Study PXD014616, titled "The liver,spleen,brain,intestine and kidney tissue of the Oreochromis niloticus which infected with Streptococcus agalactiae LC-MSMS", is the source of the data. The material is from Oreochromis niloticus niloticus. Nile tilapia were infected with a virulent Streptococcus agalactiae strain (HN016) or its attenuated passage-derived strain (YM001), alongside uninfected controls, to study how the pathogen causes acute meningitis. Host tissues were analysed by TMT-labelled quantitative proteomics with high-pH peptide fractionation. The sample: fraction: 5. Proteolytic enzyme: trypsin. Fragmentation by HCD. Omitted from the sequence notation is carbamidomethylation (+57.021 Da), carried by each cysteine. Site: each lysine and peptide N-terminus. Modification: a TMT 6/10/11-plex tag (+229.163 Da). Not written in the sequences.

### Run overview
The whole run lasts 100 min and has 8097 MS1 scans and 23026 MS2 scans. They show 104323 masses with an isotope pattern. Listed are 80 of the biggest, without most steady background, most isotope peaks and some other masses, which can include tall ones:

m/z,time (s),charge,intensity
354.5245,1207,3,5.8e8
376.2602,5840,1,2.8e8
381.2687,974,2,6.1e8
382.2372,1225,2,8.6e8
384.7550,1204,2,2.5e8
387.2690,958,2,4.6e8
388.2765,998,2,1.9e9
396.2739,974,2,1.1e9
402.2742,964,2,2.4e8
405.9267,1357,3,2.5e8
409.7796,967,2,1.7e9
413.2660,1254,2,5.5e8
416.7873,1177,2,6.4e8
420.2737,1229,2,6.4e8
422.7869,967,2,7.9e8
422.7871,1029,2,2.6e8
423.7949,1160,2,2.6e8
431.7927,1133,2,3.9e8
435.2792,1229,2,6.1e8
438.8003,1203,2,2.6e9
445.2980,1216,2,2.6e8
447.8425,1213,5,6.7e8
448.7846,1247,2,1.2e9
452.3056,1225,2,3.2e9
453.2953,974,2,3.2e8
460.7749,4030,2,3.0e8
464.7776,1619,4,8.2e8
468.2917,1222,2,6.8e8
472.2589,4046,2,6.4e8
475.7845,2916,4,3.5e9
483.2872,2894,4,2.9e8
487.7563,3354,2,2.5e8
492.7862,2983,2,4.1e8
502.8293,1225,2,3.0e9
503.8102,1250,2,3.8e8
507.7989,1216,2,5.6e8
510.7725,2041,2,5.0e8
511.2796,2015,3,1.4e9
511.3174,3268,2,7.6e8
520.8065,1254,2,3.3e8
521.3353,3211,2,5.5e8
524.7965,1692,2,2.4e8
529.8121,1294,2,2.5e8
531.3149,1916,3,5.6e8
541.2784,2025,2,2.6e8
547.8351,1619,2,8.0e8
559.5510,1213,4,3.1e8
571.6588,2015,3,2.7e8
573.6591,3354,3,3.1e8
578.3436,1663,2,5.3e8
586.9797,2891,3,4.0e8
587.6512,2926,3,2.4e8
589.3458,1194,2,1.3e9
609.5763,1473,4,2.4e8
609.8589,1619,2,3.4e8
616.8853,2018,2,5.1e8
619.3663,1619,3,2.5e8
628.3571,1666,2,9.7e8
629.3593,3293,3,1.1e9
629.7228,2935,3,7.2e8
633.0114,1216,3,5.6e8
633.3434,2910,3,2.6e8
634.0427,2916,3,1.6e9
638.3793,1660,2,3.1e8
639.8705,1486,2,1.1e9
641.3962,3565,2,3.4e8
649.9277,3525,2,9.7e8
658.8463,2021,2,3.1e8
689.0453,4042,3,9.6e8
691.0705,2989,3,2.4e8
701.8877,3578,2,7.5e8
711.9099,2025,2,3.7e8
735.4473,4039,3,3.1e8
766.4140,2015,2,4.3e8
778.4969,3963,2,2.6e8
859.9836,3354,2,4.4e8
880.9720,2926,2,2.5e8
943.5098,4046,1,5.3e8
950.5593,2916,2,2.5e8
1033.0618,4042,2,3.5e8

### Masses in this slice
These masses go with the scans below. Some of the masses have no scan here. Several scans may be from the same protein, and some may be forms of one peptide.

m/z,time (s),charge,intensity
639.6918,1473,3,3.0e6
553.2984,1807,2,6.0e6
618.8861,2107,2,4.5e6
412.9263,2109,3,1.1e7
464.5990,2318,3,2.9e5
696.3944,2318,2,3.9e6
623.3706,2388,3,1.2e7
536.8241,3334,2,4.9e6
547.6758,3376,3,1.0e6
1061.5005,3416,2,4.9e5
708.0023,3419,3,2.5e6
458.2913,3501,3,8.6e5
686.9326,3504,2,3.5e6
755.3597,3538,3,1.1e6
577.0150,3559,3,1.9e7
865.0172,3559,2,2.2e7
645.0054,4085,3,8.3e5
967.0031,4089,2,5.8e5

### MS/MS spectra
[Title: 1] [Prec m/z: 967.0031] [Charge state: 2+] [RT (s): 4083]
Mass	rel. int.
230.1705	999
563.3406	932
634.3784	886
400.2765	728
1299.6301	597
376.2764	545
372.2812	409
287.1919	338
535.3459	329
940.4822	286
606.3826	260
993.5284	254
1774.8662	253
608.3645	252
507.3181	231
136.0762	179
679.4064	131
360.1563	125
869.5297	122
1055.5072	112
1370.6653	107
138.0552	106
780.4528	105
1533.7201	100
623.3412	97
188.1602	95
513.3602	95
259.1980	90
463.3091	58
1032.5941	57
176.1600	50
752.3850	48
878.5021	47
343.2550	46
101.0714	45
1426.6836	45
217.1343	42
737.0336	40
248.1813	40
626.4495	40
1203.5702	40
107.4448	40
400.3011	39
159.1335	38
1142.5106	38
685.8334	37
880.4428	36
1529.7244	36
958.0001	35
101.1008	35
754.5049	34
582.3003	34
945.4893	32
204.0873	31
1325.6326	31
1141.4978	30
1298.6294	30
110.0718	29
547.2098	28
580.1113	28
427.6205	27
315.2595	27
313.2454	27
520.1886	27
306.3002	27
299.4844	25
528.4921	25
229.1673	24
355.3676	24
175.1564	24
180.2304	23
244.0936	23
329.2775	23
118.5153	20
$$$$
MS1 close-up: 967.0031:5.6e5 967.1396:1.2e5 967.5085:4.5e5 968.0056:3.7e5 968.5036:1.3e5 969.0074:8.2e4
Candidate peptides: {"GLYAPFDCTATMK": "99%"}
Ions assigned: [(230.1705, "cleaved tag"), (563.3406, "b3+"), (634.3784, "b4+"), (400.2765, "b2+"), (1299.6301, "y9+"), (376.2764, "y1+"), (372.2812, "a2+"), (287.1919, "b1+"), (535.3459, "a3+"), (940.4822, "y6+"), (606.3826, "a4+"), (993.5284, "b7+"), (608.3645, "y3+"), (507.3181, "y2+"), (136.0762, "imm. Y"), (679.4064, "y4+"), (360.1563, "PFD internal"), (1055.5072, "y7+"), (1370.6653, "y10+"), (780.4528, "y5+"), (1533.7201, "y11+"), (259.1980, "a1+"), (878.5021, "b6+"), (1426.6836, "b11+"), (685.8334, "y10++"), (958.0001, "precursor-H2O++"), (1325.6326, "b10+"), (520.1886, "PFDC internal")]

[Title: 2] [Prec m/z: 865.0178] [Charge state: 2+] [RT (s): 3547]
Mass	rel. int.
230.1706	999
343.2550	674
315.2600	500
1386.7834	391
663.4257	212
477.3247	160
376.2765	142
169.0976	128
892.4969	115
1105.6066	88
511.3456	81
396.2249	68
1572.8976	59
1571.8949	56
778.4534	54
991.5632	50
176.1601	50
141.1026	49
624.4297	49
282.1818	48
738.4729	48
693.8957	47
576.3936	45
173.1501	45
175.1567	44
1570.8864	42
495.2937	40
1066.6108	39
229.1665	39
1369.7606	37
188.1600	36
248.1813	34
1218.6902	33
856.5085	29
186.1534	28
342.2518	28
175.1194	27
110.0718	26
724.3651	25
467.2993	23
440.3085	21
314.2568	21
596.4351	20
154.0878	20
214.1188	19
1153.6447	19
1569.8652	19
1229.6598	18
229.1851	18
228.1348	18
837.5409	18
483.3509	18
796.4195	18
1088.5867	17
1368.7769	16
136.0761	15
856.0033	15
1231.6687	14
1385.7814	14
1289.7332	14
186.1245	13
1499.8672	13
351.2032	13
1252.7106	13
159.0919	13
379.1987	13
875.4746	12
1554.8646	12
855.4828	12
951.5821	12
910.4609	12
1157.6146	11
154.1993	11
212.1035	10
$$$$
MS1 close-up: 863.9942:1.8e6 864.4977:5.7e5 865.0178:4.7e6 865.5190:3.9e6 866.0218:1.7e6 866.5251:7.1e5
Candidate peptides: {"IPAINVNDSVTK": "99%"}
Ions assigned: [(230.1706, "cleaved tag"), (343.2550, "b1+"), (315.2600, "a1+"), (1386.7834, "y11+"), (663.4257, "y4+"), (477.3247, "y2+"), (376.2765, "y1+"), (169.0976, "PA internal"), (892.4969, "y6+"), (1105.6066, "y8+"), (511.3456, "b3+"), (396.2249, "PAIN internal"), (778.4534, "y5+"), (991.5632, "y7+"), (141.1026, "PA-CO internal"), (624.4297, "b4+"), (282.1818, "PAI internal"), (738.4729, "b5+"), (693.8957, "y11++"), (576.3936, "y3+"), (495.2937, "PAINV internal"), (1066.6108, "b8+"), (1369.7606, "y11-NH3+"), (1218.6902, "y9+"), (856.5085, "precursor-NH3++"), (440.3085, "b2+"), (596.4351, "a4+"), (214.1188, "NV internal"), (1153.6447, "b9+"), (228.1348, "IN internal"), (837.5409, "b6+"), (483.3509, "a3+"), (1088.5867, "y8-NH3+"), (1368.7769, "y11-H2O+"), (1289.7332, "y10+"), (186.1245, "NV-CO internal"), (1252.7106, "b10+"), (875.4746, "y6-NH3+"), (951.5821, "b7+")]

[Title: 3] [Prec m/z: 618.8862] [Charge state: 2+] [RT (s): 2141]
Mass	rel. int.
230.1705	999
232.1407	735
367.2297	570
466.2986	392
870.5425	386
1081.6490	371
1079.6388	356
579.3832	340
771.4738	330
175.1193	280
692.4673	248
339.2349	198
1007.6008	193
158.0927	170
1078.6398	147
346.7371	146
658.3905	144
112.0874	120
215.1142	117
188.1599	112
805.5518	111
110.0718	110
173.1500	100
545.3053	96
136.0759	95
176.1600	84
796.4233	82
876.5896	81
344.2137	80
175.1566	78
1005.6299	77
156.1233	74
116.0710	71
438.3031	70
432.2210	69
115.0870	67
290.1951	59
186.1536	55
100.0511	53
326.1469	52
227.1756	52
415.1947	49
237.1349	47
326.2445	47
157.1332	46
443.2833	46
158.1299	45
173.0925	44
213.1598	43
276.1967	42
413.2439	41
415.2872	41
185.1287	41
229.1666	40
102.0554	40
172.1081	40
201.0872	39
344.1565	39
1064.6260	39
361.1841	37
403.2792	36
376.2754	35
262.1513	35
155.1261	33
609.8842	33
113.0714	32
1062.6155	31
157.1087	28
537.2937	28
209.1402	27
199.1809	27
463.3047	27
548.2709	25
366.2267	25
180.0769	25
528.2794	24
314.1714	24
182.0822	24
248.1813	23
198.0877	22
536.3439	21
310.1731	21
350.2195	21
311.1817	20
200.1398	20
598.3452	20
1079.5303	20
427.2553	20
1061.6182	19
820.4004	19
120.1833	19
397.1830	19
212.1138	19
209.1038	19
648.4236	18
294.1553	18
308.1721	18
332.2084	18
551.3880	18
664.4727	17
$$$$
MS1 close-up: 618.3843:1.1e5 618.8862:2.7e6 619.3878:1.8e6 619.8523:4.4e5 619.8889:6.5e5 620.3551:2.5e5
Candidate peptides: {"HVIILAEGR": "99%"}
Ions assigned: [(230.1705, "cleaved tag"), (232.1407, "y2+"), (367.2297, "b1+"), (466.2986, "b2+"), (870.5425, "y8+"), (579.3832, "b3+"), (771.4738, "y7+"), (175.1193, "y1+"), (692.4673, "b4+"), (339.2349, "a1+"), (158.0927, "y1-NH3+"), (346.7371, "b4++"), (658.3905, "y6+"), (112.0874, "imm. R-NH3"), (215.1142, "y2-NH3+"), (805.5518, "b5+"), (110.0718, "imm. H"), (545.3053, "y5+"), (876.5896, "b6+"), (1005.6299, "b7+"), (438.3031, "a2+"), (432.2210, "y4+"), (227.1756, "II internal"), (415.1947, "y4-NH3+"), (326.2445, "VII internal"), (157.1332, "LA-CO internal"), (173.0925, "AE-CO internal"), (213.1598, "VI internal"), (185.1287, "LA internal"), (102.0554, "imm. E"), (201.0872, "AE internal"), (344.1565, "y3-NH3+"), (361.1841, "y3+"), (403.2792, "b5++"), (609.8842, "precursor-H2O++"), (157.1087, "y1-H2O+"), (199.1809, "II-CO internal"), (528.2794, "y5-NH3+"), (314.1714, "LAE internal"), (427.2553, "ILAE internal"), (551.3880, "a3+"), (664.4727, "a4+")]

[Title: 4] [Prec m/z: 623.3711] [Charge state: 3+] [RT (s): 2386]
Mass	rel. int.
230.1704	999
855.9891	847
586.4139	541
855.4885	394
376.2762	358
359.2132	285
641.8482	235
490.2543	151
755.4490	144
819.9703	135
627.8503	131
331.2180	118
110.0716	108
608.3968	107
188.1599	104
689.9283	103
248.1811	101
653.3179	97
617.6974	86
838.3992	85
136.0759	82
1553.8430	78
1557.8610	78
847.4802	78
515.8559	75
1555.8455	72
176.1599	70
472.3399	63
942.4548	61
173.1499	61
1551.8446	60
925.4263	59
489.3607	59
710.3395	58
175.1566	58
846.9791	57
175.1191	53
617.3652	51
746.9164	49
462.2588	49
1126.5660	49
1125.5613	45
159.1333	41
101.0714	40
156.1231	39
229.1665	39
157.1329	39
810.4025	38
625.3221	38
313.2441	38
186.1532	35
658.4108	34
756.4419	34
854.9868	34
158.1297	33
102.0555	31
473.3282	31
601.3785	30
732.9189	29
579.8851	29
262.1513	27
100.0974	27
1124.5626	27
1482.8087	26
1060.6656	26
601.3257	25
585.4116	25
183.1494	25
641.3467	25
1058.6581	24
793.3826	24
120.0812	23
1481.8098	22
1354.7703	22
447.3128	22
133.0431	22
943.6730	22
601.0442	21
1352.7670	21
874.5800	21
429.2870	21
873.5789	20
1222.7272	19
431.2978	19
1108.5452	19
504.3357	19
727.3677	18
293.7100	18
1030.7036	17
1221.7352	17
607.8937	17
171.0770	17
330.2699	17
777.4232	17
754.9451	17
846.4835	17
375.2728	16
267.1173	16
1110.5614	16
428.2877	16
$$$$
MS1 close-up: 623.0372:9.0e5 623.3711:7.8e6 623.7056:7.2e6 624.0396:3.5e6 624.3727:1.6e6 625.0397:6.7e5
Candidate peptides: {"EMYGQSKPLK": "99%"}
Ions assigned: [(230.1704, "cleaved tag"), (586.4139, "y3+"), (376.2762, "y1+"), (359.2132, "b1+"), (641.8482, "b7++"), (490.2543, "b2+"), (755.4490, "y9++"), (331.2180, "a1+"), (608.3968, "y7++"), (689.9283, "y8++"), (653.3179, "b3+"), (617.6974, "precursor-NH3+++"), (838.3992, "b5+"), (136.0759, "imm. Y"), (515.8559, "y5++"), (472.3399, "y4++"), (925.4263, "b6+"), (489.3607, "y2+"), (710.3395, "b4+"), (617.3652, "precursor-H2O+++"), (746.9164, "b9++"), (462.2588, "a2+"), (101.0714, "imm. Q"), (810.4025, "a5+"), (625.3221, "a3+"), (102.0555, "imm. E"), (579.8851, "y6++"), (943.6730, "y4+"), (293.7100, "y3++"), (1030.7036, "y5+")]

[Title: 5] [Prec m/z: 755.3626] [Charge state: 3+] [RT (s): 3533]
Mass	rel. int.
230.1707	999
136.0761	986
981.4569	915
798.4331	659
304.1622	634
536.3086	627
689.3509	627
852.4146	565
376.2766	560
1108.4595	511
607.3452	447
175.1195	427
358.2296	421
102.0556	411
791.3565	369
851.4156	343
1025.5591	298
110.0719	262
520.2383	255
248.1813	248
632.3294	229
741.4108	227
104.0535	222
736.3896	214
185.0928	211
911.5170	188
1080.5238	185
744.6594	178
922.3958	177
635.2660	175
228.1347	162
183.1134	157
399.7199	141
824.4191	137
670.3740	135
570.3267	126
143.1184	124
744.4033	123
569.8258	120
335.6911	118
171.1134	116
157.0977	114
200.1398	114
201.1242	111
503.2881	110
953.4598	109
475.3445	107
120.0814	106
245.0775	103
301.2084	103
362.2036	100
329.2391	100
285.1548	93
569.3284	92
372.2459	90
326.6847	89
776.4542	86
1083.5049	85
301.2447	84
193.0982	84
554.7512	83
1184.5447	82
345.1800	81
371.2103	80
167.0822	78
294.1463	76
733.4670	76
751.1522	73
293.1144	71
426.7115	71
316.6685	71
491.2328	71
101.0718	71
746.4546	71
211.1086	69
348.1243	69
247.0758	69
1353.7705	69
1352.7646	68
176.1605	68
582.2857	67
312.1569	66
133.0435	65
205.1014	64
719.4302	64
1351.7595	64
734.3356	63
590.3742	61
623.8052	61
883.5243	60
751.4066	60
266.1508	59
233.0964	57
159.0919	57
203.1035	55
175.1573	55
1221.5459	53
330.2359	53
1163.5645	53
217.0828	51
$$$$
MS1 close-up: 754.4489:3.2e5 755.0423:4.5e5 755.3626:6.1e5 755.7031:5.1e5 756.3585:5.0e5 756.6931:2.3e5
Candidate peptides: {"AAMEGYEVTTMDEACK": "99%"}
Ions assigned: [(230.1707, "cleaved tag"), (136.0761, "imm. Y"), (981.4569, "b7+"), (536.3086, "y2+"), (689.3509, "b5+"), (852.4146, "b6+"), (376.2766, "y1+"), (607.3452, "y3+"), (102.0556, "imm. E"), (851.4156, "y5+"), (632.3294, "b4+"), (104.0535, "imm. M"), (736.3896, "y4+"), (1080.5238, "b8+"), (824.4191, "a6+"), (503.2881, "b3+"), (953.4598, "a7+"), (301.2084, "b1+"), (372.2459, "b2+"), (1083.5049, "y7+"), (1184.5447, "y8+"), (348.1243, "TMD internal"), (133.0435, "imm. C(cam)"), (1163.5645, "b9-H2O+")]

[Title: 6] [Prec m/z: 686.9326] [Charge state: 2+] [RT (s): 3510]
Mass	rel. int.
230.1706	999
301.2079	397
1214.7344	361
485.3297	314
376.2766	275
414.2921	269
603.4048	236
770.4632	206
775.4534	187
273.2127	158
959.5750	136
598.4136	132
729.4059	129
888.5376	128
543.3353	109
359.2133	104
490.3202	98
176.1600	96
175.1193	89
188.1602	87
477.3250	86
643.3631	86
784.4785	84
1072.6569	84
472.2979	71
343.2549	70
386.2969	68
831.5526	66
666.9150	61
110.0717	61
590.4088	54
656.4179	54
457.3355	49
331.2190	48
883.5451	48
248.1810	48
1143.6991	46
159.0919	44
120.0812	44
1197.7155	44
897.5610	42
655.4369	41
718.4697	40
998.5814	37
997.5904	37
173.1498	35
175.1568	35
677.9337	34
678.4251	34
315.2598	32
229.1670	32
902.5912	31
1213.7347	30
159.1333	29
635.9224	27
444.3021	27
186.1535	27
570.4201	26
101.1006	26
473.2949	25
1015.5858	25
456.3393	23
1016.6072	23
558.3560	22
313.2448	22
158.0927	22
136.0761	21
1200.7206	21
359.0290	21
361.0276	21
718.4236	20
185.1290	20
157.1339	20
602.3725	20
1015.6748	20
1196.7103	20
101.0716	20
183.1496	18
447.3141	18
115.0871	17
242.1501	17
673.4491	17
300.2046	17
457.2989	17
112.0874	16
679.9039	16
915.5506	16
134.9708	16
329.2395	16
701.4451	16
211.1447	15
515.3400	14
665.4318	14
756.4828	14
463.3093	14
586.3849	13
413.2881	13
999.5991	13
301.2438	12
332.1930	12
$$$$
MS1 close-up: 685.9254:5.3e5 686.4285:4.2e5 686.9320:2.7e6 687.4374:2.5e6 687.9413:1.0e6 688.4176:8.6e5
Candidate peptides: {"ALALGDLNK": "99%"}
Ions assigned: [(230.1706, "cleaved tag"), (301.2079, "b1+"), (485.3297, "b3+"), (376.2766, "y1+"), (414.2921, "b2+"), (603.4048, "y3+"), (770.4632, "b6+"), (775.4534, "y5+"), (273.2127, "a1+"), (959.5750, "y7+"), (598.4136, "b4+"), (888.5376, "y6+"), (490.3202, "y2+"), (1072.6569, "y8+"), (386.2969, "a2+"), (457.3355, "a3+"), (883.5451, "b7+"), (655.4369, "b5+"), (997.5904, "b8+"), (677.9337, "precursor-H2O++"), (678.4251, "precursor-NH3++"), (570.4201, "a4+"), (473.2949, "y2-NH3+"), (185.1290, "LA internal"), (157.1339, "LA-CO internal"), (242.1501, "ALG internal")]

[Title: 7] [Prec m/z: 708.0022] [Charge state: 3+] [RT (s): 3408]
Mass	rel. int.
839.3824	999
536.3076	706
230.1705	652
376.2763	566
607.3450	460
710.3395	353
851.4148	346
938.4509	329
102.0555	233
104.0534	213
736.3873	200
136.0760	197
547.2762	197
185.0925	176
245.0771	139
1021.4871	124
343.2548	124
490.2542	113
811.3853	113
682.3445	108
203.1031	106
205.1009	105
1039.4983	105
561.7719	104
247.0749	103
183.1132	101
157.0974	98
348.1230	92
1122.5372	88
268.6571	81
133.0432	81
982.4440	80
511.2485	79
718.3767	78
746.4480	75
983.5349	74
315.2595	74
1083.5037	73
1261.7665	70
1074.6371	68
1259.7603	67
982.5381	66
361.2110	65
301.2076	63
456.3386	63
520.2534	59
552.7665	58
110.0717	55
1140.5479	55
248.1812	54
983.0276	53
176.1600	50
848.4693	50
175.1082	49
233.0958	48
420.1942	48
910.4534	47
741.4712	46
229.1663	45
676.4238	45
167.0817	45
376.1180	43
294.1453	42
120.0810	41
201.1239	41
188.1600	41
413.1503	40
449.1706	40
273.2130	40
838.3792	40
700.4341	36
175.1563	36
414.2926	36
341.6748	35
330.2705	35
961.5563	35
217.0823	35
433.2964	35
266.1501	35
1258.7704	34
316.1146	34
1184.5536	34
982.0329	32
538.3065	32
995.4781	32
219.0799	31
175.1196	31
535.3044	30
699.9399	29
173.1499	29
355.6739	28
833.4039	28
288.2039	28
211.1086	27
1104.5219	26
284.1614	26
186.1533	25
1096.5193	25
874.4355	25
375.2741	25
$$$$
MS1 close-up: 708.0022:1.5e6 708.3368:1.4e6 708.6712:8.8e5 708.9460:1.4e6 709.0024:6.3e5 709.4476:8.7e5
Against scan 5, this peptide measures about 142.08 Da lighter. The peaks in common include scan 5's y1+, y2+, y3+, y4+, y5+, y7+ and y8+. Moved by the same mass: scan 5's b3+ to 361.2110 (b1+ here), b4+ to 490.2542 (b2+ here), b5+ to 547.2762 (b3+ here), b6+ to 710.3395 (b4+ here), b7+ to 839.3824 (b5+ here).
Candidate peptides: {"MEGYEVTTMDEACK": "99%"}
Ions assigned: [(839.3824, "b5+"), (536.3076, "y2+"), (230.1705, "cleaved tag"), (376.2763, "y1+"), (607.3450, "y3+"), (710.3395, "b4+"), (851.4148, "y5+"), (938.4509, "b6+"), (102.0555, "imm. E"), (104.0534, "imm. M"), (736.3873, "y4+"), (136.0760, "imm. Y"), (547.2762, "b3+"), (185.0925, "TT-H2O internal"), (245.0771, "DE internal"), (1021.4871, "b7-H2O+"), (490.2542, "b2+"), (811.3853, "a5+"), (682.3445, "a4+"), (203.1031, "TT internal"), (205.1009, "TM-CO internal"), (1039.4983, "b7+"), (247.0749, "MD internal"), (183.1132, "VT-H2O internal"), (348.1230, "TMD internal"), (1122.5372, "b8-H2O+"), (268.6571, "y2++"), (133.0432, "imm. C(cam)"), (718.3767, "y4-H2O+"), (1083.5037, "y7+"), (361.2110, "b1+"), (1140.5479, "b8+"), (175.1082, "TT-CO internal"), (233.0958, "TM internal"), (910.4534, "a6+"), (376.1180, "MDE internal"), (201.1239, "VT internal"), (449.1706, "TTMD internal"), (217.0823, "DE-CO internal"), (316.1146, "DEA internal"), (1184.5536, "y8+"), (219.0799, "MD-CO internal"), (833.4039, "y5-H2O+")]

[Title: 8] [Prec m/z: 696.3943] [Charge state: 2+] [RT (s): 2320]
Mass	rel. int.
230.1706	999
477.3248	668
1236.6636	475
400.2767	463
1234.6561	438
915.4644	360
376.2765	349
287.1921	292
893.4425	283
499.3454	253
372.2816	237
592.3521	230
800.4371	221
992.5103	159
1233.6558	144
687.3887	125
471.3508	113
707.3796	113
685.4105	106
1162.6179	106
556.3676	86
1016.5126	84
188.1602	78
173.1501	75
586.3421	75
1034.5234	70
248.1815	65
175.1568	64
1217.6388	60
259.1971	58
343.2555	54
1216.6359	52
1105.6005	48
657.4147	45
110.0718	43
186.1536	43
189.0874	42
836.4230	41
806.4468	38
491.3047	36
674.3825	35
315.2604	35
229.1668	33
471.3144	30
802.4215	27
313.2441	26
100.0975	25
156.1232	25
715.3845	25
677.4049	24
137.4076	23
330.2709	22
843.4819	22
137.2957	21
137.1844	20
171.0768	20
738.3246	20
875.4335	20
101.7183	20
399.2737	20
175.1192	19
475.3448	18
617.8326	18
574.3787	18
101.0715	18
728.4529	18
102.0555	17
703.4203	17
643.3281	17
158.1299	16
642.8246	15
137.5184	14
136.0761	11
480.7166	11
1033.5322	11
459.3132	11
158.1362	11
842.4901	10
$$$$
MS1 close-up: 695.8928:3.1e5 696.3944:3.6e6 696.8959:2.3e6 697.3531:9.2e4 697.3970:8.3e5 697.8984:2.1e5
Candidate peptides: {"GLVGEDDTK": "99%"}
Ions assigned: [(230.1706, "cleaved tag"), (477.3248, "y2+"), (400.2767, "b2+"), (915.4644, "b7+"), (376.2765, "y1+"), (287.1921, "b1+"), (893.4425, "y6+"), (499.3454, "b3+"), (372.2816, "a2+"), (592.3521, "y3+"), (800.4371, "b6+"), (992.5103, "y7+"), (687.3887, "precursor-H2O++"), (471.3508, "a3+"), (707.3796, "y4+"), (685.4105, "b5+"), (556.3676, "b4+"), (1016.5126, "b8+"), (259.1971, "a1+"), (1105.6005, "y8+"), (657.4147, "a5+"), (836.4230, "y5+"), (875.4335, "y6-H2O+"), (102.0555, "imm. E"), (459.3132, "y2-H2O+")]

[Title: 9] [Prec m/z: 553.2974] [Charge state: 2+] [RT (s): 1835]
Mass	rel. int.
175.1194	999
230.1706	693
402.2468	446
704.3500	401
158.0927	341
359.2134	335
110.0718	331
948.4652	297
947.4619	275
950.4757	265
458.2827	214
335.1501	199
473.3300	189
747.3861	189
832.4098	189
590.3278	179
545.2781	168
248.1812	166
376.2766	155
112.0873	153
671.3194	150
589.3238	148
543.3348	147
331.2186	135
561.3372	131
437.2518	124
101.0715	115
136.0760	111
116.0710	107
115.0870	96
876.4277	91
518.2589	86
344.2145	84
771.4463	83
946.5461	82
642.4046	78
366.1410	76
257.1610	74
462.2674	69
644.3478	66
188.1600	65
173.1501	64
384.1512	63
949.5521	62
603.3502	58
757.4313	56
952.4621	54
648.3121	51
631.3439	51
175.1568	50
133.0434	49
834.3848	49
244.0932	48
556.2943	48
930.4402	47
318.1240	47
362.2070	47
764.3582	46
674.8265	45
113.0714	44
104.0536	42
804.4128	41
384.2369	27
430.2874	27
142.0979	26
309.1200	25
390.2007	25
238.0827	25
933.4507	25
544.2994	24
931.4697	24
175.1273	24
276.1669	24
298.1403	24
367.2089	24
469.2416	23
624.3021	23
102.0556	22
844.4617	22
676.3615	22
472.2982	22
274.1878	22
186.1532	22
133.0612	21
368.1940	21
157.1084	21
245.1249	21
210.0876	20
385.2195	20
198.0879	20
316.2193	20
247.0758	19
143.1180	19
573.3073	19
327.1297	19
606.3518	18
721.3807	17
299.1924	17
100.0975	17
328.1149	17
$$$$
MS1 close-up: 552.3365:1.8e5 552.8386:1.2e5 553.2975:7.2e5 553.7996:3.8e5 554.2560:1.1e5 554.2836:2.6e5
Candidate peptides: {"EVMDQVR": "98%"}
Ions assigned: [(175.1194, "y1+"), (230.1706, "cleaved tag"), (402.2468, "y3+"), (704.3500, "b4+"), (158.0927, "y1-NH3+"), (359.2134, "b1+"), (458.2827, "b2+"), (747.3861, "y6+"), (832.4098, "b5+"), (112.0873, "imm. R-NH3"), (589.3238, "b3+"), (331.2186, "a1+"), (101.0715, "imm. Q"), (257.1610, "y2-NH3+"), (648.3121, "y5+"), (104.0536, "imm. M"), (804.4128, "a5+"), (384.2369, "y3-H2O+"), (430.2874, "a2+"), (931.4697, "b6+"), (102.0556, "imm. E"), (274.1878, "y2+"), (157.1084, "y1-H2O+"), (385.2195, "y3-NH3+")]

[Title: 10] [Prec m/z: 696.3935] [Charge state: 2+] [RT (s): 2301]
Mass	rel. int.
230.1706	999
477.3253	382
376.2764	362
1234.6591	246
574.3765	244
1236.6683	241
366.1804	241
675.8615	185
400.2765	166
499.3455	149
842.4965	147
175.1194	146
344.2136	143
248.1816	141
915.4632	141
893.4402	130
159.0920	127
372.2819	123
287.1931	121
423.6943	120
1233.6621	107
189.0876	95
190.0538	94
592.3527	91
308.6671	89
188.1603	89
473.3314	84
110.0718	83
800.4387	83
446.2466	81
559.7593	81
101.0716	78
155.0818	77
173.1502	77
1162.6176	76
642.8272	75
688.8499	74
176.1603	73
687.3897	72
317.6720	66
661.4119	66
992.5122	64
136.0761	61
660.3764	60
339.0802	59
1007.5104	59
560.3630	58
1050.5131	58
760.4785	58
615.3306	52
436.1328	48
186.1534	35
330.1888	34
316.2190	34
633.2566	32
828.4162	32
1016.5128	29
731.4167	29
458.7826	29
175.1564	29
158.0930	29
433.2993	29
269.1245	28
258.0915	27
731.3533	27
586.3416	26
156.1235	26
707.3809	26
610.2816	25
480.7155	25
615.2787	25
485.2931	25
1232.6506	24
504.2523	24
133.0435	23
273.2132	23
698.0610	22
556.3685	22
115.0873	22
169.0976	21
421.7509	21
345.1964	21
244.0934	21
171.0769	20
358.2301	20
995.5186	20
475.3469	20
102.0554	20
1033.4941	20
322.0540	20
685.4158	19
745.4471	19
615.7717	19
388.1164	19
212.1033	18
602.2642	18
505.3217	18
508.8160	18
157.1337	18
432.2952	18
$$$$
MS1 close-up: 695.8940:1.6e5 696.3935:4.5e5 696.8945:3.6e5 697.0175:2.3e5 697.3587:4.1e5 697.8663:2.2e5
Same precursor as scan 8 and at about the same time. Shared peaks include that scan's b7+, b8+, y1+, y2+, y3+, y4+, y6+ and y7+.
Candidate peptides: {"GLVGEDDTK": "99%"}
Ions assigned: [(230.1706, "cleaved tag"), (477.3253, "y2+"), (376.2764, "y1+"), (400.2765, "b2+"), (499.3455, "b3+"), (915.4632, "b7+"), (893.4402, "y6+"), (372.2819, "a2+"), (287.1931, "b1+"), (592.3527, "y3+"), (800.4387, "b6+"), (687.3897, "precursor-H2O++"), (992.5122, "y7+"), (1016.5128, "b8+"), (707.3809, "y4+"), (556.3685, "b4+"), (102.0554, "imm. E"), (685.4158, "b5+")]

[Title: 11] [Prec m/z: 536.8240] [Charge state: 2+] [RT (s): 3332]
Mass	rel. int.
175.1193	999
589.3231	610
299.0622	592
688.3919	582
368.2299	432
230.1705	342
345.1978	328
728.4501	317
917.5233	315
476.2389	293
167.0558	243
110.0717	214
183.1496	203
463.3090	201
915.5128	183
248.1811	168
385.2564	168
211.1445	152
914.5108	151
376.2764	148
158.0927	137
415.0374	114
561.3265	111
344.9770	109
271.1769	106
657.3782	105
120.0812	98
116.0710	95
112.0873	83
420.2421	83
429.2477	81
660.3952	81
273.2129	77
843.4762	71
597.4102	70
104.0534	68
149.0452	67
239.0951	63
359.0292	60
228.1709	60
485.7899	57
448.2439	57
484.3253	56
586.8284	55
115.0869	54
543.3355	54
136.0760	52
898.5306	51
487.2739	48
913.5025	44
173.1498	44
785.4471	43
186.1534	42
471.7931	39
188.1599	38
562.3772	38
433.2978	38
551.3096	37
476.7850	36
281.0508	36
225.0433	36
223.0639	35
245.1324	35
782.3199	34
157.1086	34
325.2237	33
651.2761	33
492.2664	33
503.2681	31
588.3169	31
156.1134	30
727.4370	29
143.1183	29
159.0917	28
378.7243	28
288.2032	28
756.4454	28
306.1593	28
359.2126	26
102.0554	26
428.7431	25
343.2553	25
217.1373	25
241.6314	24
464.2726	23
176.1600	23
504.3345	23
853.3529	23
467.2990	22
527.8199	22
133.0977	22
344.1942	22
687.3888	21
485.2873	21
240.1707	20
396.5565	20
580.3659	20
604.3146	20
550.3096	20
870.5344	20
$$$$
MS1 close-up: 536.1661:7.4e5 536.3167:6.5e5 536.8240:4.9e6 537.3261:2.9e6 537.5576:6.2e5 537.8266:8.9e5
Candidate peptides: {"DMLVPLR": "99%"}
Ions assigned: [(175.1193, "y1+"), (589.3231, "b3+"), (688.3919, "b4+"), (368.2299, "y3-NH3+"), (230.1705, "cleaved tag"), (345.1978, "b1+"), (728.4501, "y6+"), (476.2389, "b2+"), (183.1496, "PL-CO internal"), (385.2564, "y3+"), (211.1445, "PL internal"), (158.0927, "y1-NH3+"), (561.3265, "a3+"), (271.1769, "y2-NH3+"), (112.0873, "imm. R-NH3"), (660.3952, "a4+"), (597.4102, "y5+"), (104.0534, "imm. M"), (448.2439, "a2+"), (484.3253, "y4+"), (898.5306, "b6+"), (785.4471, "b5+"), (245.1324, "ML internal"), (157.1086, "y1-H2O+"), (288.2032, "y2+"), (217.1373, "ML-CO internal"), (467.2990, "y4-NH3+"), (527.8199, "precursor-H2O++"), (870.5344, "a6+")]

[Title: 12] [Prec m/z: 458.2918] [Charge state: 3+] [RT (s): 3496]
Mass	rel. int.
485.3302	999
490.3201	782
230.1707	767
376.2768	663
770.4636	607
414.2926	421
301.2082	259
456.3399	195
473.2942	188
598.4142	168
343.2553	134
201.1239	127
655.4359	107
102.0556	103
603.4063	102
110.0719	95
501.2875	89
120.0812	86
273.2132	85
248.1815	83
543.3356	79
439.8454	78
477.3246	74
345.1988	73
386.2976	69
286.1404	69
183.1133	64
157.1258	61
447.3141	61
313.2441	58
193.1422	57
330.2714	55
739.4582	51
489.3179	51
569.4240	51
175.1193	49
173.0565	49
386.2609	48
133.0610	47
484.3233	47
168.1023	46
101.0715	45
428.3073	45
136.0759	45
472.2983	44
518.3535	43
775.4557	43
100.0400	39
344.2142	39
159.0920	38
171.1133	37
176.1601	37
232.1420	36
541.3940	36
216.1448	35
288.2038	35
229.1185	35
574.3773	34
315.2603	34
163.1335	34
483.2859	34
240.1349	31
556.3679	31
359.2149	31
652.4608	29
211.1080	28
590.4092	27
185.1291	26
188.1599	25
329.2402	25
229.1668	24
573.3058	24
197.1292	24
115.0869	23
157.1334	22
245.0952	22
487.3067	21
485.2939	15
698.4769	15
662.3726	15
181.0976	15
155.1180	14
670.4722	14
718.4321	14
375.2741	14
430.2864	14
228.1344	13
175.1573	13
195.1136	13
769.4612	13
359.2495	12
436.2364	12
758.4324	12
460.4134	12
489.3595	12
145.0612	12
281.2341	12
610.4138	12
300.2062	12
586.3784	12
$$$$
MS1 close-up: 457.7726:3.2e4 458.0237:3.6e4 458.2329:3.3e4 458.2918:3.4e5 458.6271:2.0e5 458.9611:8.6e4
The same neutral mass as scan 6, in a different charge state and at about the same time. The peaks in common include that scan's b3+, b4+, b5+, b6+, y1+, y2+, y3+ and y5+.
Candidate peptides: {"ALALGDLNK": "99%"}
Ions assigned: [(485.3302, "b3+"), (490.3201, "y2+"), (230.1707, "cleaved tag"), (376.2768, "y1+"), (770.4636, "b6+"), (414.2926, "b2+"), (301.2082, "b1+"), (473.2942, "y2-NH3+"), (598.4142, "b4+"), (201.1239, "DL-CO internal"), (655.4359, "b5+"), (603.4063, "y3+"), (273.2132, "a1+"), (386.2976, "a2+"), (286.1404, "LGD internal"), (173.0565, "GD internal"), (775.4557, "y5+"), (171.1133, "LG internal"), (229.1185, "DL internal"), (185.1291, "LA internal"), (157.1334, "LA-CO internal"), (718.4321, "y4+"), (228.1344, "LN internal"), (359.2495, "y1-NH3+"), (758.4324, "y5-NH3+"), (145.0612, "GD-CO internal"), (586.3784, "y3-NH3+")]

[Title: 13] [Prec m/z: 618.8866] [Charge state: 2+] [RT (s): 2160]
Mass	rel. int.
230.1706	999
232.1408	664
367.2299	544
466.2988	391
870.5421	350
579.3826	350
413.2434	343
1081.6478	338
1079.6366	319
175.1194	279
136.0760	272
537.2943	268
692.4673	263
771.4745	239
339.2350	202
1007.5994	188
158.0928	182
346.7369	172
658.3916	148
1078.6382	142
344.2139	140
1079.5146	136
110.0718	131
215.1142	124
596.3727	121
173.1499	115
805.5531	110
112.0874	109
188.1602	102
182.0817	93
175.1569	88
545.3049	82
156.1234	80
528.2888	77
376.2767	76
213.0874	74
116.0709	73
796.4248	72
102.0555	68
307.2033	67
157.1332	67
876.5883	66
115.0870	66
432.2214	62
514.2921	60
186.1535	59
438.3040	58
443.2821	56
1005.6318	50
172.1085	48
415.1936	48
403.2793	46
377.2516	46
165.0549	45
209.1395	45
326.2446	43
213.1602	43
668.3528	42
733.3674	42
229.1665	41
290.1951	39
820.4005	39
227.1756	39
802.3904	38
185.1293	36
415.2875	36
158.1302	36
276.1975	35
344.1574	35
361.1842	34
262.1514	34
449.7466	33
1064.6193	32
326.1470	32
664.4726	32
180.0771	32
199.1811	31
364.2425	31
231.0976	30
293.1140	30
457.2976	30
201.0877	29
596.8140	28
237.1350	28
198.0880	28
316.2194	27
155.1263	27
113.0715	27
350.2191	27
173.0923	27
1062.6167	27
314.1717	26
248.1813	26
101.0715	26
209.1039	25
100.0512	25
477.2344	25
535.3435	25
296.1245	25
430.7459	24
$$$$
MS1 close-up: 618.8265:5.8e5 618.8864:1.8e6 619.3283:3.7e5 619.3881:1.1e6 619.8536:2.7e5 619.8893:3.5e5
The same precursor as scan 3 and at about the same time. Shared peaks include scan 3's y1+, y2+, y3+, y4+, y5+, y6+, y7+ and y8+.
Candidate peptides: {"HVIILAEGR": "99%"}
Ions assigned: [(230.1706, "cleaved tag"), (232.1408, "y2+"), (367.2299, "b1+"), (466.2988, "b2+"), (870.5421, "y8+"), (579.3826, "b3+"), (175.1194, "y1+"), (692.4673, "b4+"), (771.4745, "y7+"), (339.2350, "a1+"), (158.0928, "y1-NH3+"), (346.7369, "b4++"), (658.3916, "y6+"), (110.0718, "imm. H"), (215.1142, "y2-NH3+"), (805.5531, "b5+"), (112.0874, "imm. R-NH3"), (545.3049, "y5+"), (102.0555, "imm. E"), (157.1332, "LA-CO internal"), (876.5883, "b6+"), (432.2214, "y4+"), (438.3040, "a2+"), (1005.6318, "b7+"), (415.1936, "y4-NH3+"), (403.2793, "b5++"), (326.2446, "VII internal"), (213.1602, "VI internal"), (227.1756, "II internal"), (185.1293, "LA internal"), (344.1574, "y3-NH3+"), (361.1842, "y3+"), (664.4726, "a4+"), (199.1811, "II-CO internal"), (201.0877, "AE internal"), (173.0923, "AE-CO internal"), (314.1717, "LAE internal")]

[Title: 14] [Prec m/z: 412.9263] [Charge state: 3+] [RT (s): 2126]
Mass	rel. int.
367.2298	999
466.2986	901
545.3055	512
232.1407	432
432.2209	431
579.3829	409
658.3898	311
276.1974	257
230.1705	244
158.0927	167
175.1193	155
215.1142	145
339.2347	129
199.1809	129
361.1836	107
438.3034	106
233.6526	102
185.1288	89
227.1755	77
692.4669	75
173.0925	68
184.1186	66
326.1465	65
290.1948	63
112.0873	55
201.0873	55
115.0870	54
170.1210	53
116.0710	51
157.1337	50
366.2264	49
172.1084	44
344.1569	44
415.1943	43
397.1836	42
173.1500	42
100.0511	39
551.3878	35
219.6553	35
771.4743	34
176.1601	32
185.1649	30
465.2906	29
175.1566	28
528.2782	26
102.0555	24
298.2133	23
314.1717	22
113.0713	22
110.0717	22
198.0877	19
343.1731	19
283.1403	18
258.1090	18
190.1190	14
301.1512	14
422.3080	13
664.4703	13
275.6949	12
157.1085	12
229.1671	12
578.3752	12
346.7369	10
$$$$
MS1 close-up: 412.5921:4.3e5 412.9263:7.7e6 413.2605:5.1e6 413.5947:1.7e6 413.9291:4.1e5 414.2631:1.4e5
Same neutral mass as scan 3, at another charge and at about the same time. Shared peaks include that scan's b4++, y1+, y2+, y3+, y4+, y5+, y6+ and y7+.
Candidate peptides: {"HVIILAEGR": "99%"}
Ions assigned: [(367.2298, "b1+"), (466.2986, "b2+"), (545.3055, "y5+"), (232.1407, "y2+"), (432.2209, "y4+"), (579.3829, "b3+"), (658.3898, "y6+"), (230.1705, "cleaved tag"), (158.0927, "y1-NH3+"), (175.1193, "y1+"), (215.1142, "y2-NH3+"), (339.2347, "a1+"), (199.1809, "II-CO internal"), (361.1836, "y3+"), (438.3034, "a2+"), (233.6526, "b2++"), (185.1288, "LA internal"), (227.1755, "II internal"), (692.4669, "b4+"), (173.0925, "AE-CO internal"), (184.1186, "b1++"), (290.1948, "b3++"), (112.0873, "imm. R-NH3"), (201.0873, "AE internal"), (157.1337, "LA-CO internal"), (344.1569, "y3-NH3+"), (415.1943, "y4-NH3+"), (551.3878, "a3+"), (771.4743, "y7+"), (528.2782, "y5-NH3+"), (102.0555, "imm. E"), (298.2133, "ILA internal"), (314.1717, "LAE internal"), (110.0717, "imm. H"), (343.1731, "y3-H2O+"), (258.1090, "AEG internal"), (664.4703, "a4+"), (157.1085, "y1-H2O+"), (346.7369, "b4++")]

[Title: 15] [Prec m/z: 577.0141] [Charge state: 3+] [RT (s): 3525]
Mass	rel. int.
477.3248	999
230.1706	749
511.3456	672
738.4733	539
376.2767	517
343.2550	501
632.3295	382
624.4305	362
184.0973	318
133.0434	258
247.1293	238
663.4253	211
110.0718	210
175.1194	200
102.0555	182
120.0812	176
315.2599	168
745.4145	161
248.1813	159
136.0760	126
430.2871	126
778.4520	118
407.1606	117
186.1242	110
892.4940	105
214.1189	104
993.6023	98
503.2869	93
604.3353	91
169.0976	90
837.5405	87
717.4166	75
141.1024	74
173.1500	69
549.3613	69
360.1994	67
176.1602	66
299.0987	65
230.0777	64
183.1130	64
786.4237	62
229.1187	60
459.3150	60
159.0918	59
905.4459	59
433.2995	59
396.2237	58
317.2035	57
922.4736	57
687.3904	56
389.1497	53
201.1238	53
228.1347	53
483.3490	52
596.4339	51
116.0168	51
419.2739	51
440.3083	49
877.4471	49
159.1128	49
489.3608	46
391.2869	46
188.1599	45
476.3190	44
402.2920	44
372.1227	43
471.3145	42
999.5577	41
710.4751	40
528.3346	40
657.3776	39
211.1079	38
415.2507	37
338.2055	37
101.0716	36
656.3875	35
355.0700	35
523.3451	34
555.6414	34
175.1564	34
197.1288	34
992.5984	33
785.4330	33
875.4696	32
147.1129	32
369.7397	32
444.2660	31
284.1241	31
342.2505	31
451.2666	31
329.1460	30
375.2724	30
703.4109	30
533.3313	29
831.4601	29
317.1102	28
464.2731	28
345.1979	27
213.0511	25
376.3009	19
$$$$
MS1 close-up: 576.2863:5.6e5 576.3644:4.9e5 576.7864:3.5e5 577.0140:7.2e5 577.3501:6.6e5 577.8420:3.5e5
The same neutral mass as scan 2, at another charge and at about the same time. Recurring here: scan 2's b4+, b5+, b6+, y1+, y2+, y4+, y5+ and y6+.
Candidate peptides: {"IPAINVNDSVTK": "99%"}
Ions assigned: [(477.3248, "y2+"), (230.1706, "cleaved tag"), (511.3456, "b3+"), (738.4733, "b5+"), (376.2767, "y1+"), (343.2550, "b1+"), (624.4305, "b4+"), (663.4253, "y4+"), (315.2599, "a1+"), (778.4520, "y5+"), (892.4940, "y6+"), (837.5405, "b6+"), (299.0987, "NDS-H2O internal"), (459.3150, "y2-H2O+"), (396.2237, "PAIN internal"), (483.3490, "a3+"), (596.4339, "a4+"), (440.3083, "b2+"), (710.4751, "a5+"), (875.4696, "y6-NH3+"), (329.1460, "VND internal"), (317.1102, "NDS internal")]

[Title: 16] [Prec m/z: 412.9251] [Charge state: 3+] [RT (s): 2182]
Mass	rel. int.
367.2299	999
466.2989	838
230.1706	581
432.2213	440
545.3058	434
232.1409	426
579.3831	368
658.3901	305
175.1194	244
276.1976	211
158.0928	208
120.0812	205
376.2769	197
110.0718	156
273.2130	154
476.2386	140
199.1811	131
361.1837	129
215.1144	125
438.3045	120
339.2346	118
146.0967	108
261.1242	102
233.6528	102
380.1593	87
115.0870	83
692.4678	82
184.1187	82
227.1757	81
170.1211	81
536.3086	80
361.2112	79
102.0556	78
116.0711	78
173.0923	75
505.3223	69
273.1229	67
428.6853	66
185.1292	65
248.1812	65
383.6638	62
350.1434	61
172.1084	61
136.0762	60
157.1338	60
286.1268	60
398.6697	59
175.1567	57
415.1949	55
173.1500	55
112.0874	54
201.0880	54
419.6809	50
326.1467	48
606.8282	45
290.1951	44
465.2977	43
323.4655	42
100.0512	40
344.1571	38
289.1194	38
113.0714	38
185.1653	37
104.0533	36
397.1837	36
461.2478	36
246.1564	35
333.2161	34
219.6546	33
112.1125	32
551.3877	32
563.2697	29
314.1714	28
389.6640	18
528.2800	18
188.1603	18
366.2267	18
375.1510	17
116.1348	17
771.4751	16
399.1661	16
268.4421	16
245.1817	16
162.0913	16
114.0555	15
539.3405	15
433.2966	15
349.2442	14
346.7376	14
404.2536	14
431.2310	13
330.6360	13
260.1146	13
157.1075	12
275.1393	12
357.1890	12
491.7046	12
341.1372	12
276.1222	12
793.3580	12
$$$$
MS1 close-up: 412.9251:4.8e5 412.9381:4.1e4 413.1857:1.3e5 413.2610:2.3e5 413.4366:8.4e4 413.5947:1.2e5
Same precursor as scan 14. Recurring here: that scan's b4++, y1+, y2+, y3+, y4+, y5+, y6+ and y7+.
Candidate peptides: {"HVIILAEGR": "99%"}
Ions assigned: [(367.2299, "b1+"), (466.2989, "b2+"), (230.1706, "cleaved tag"), (432.2213, "y4+"), (545.3058, "y5+"), (232.1409, "y2+"), (579.3831, "b3+"), (658.3901, "y6+"), (175.1194, "y1+"), (158.0928, "y1-NH3+"), (110.0718, "imm. H"), (199.1811, "II-CO internal"), (361.1837, "y3+"), (215.1144, "y2-NH3+"), (438.3045, "a2+"), (339.2346, "a1+"), (233.6528, "b2++"), (692.4678, "b4+"), (184.1187, "b1++"), (227.1757, "II internal"), (102.0556, "imm. E"), (173.0923, "AE-CO internal"), (185.1292, "LA internal"), (157.1338, "LA-CO internal"), (415.1949, "y4-NH3+"), (112.0874, "imm. R-NH3"), (201.0880, "AE internal"), (290.1951, "b3++"), (344.1571, "y3-NH3+"), (551.3877, "a3+"), (314.1714, "LAE internal"), (528.2800, "y5-NH3+"), (771.4751, "y7+"), (346.7376, "b4++"), (157.1075, "y1-H2O+")]

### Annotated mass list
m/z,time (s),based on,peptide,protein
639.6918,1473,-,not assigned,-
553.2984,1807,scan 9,EVMDQVR,SF3A1
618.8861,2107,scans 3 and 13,HVIILAEGR,AHCY
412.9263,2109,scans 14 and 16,HVIILAEGR,AHCY
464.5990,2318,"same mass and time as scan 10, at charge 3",GLVGEDDTK,SF3A1
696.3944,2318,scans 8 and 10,GLVGEDDTK,SF3A1
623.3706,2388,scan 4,EMYGQSKPLK,AHCY
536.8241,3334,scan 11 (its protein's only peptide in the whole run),DMLVPLR,BLVRA (rests on one peptide)
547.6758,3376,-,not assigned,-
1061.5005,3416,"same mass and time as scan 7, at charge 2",MEGYEVTTMDEACK,AHCY
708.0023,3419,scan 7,MEGYEVTTMDEACK,AHCY
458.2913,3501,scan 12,ALALGDLNK,Pyruvate carboxylase (A0A669BVF8)
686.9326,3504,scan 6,ALALGDLNK,Pyruvate carboxylase (A0A669BVF8)
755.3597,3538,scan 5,AAMEGYEVTTMDEACK,AHCY
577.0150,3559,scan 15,IPAINVNDSVTK,AHCY
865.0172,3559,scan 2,IPAINVNDSVTK,AHCY
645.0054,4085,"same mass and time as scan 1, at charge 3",GLYAPFDCTATMK,Pyruvate carboxylase (A0A669BVF8)
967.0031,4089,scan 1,GLYAPFDCTATMK,Pyruvate carboxylase (A0A669BVF8)

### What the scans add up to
- Scans 1, 6 and 12: 2 peptides of Pyruvate carboxylase (PC, A0A669BVF8). These scans cover residues 873-885 and 1092-1100 of its 1209 residues.
- Scans 2, 3, 4, 5, 7, 13, 14, 15 and 16: 5 peptides of adenosylhomocysteinase (AHCY, A0A669D1Q0). These scans cover residues 39-48, 178-189, 255-270 and 338-346 of its 435 residues.
- Scans 8, 9 and 10: 2 peptides of Splicing factor 3A subunit 1 (SF3A1, I3JXP8). These scans cover residues 228-234 and 525-533 of its 785 residues.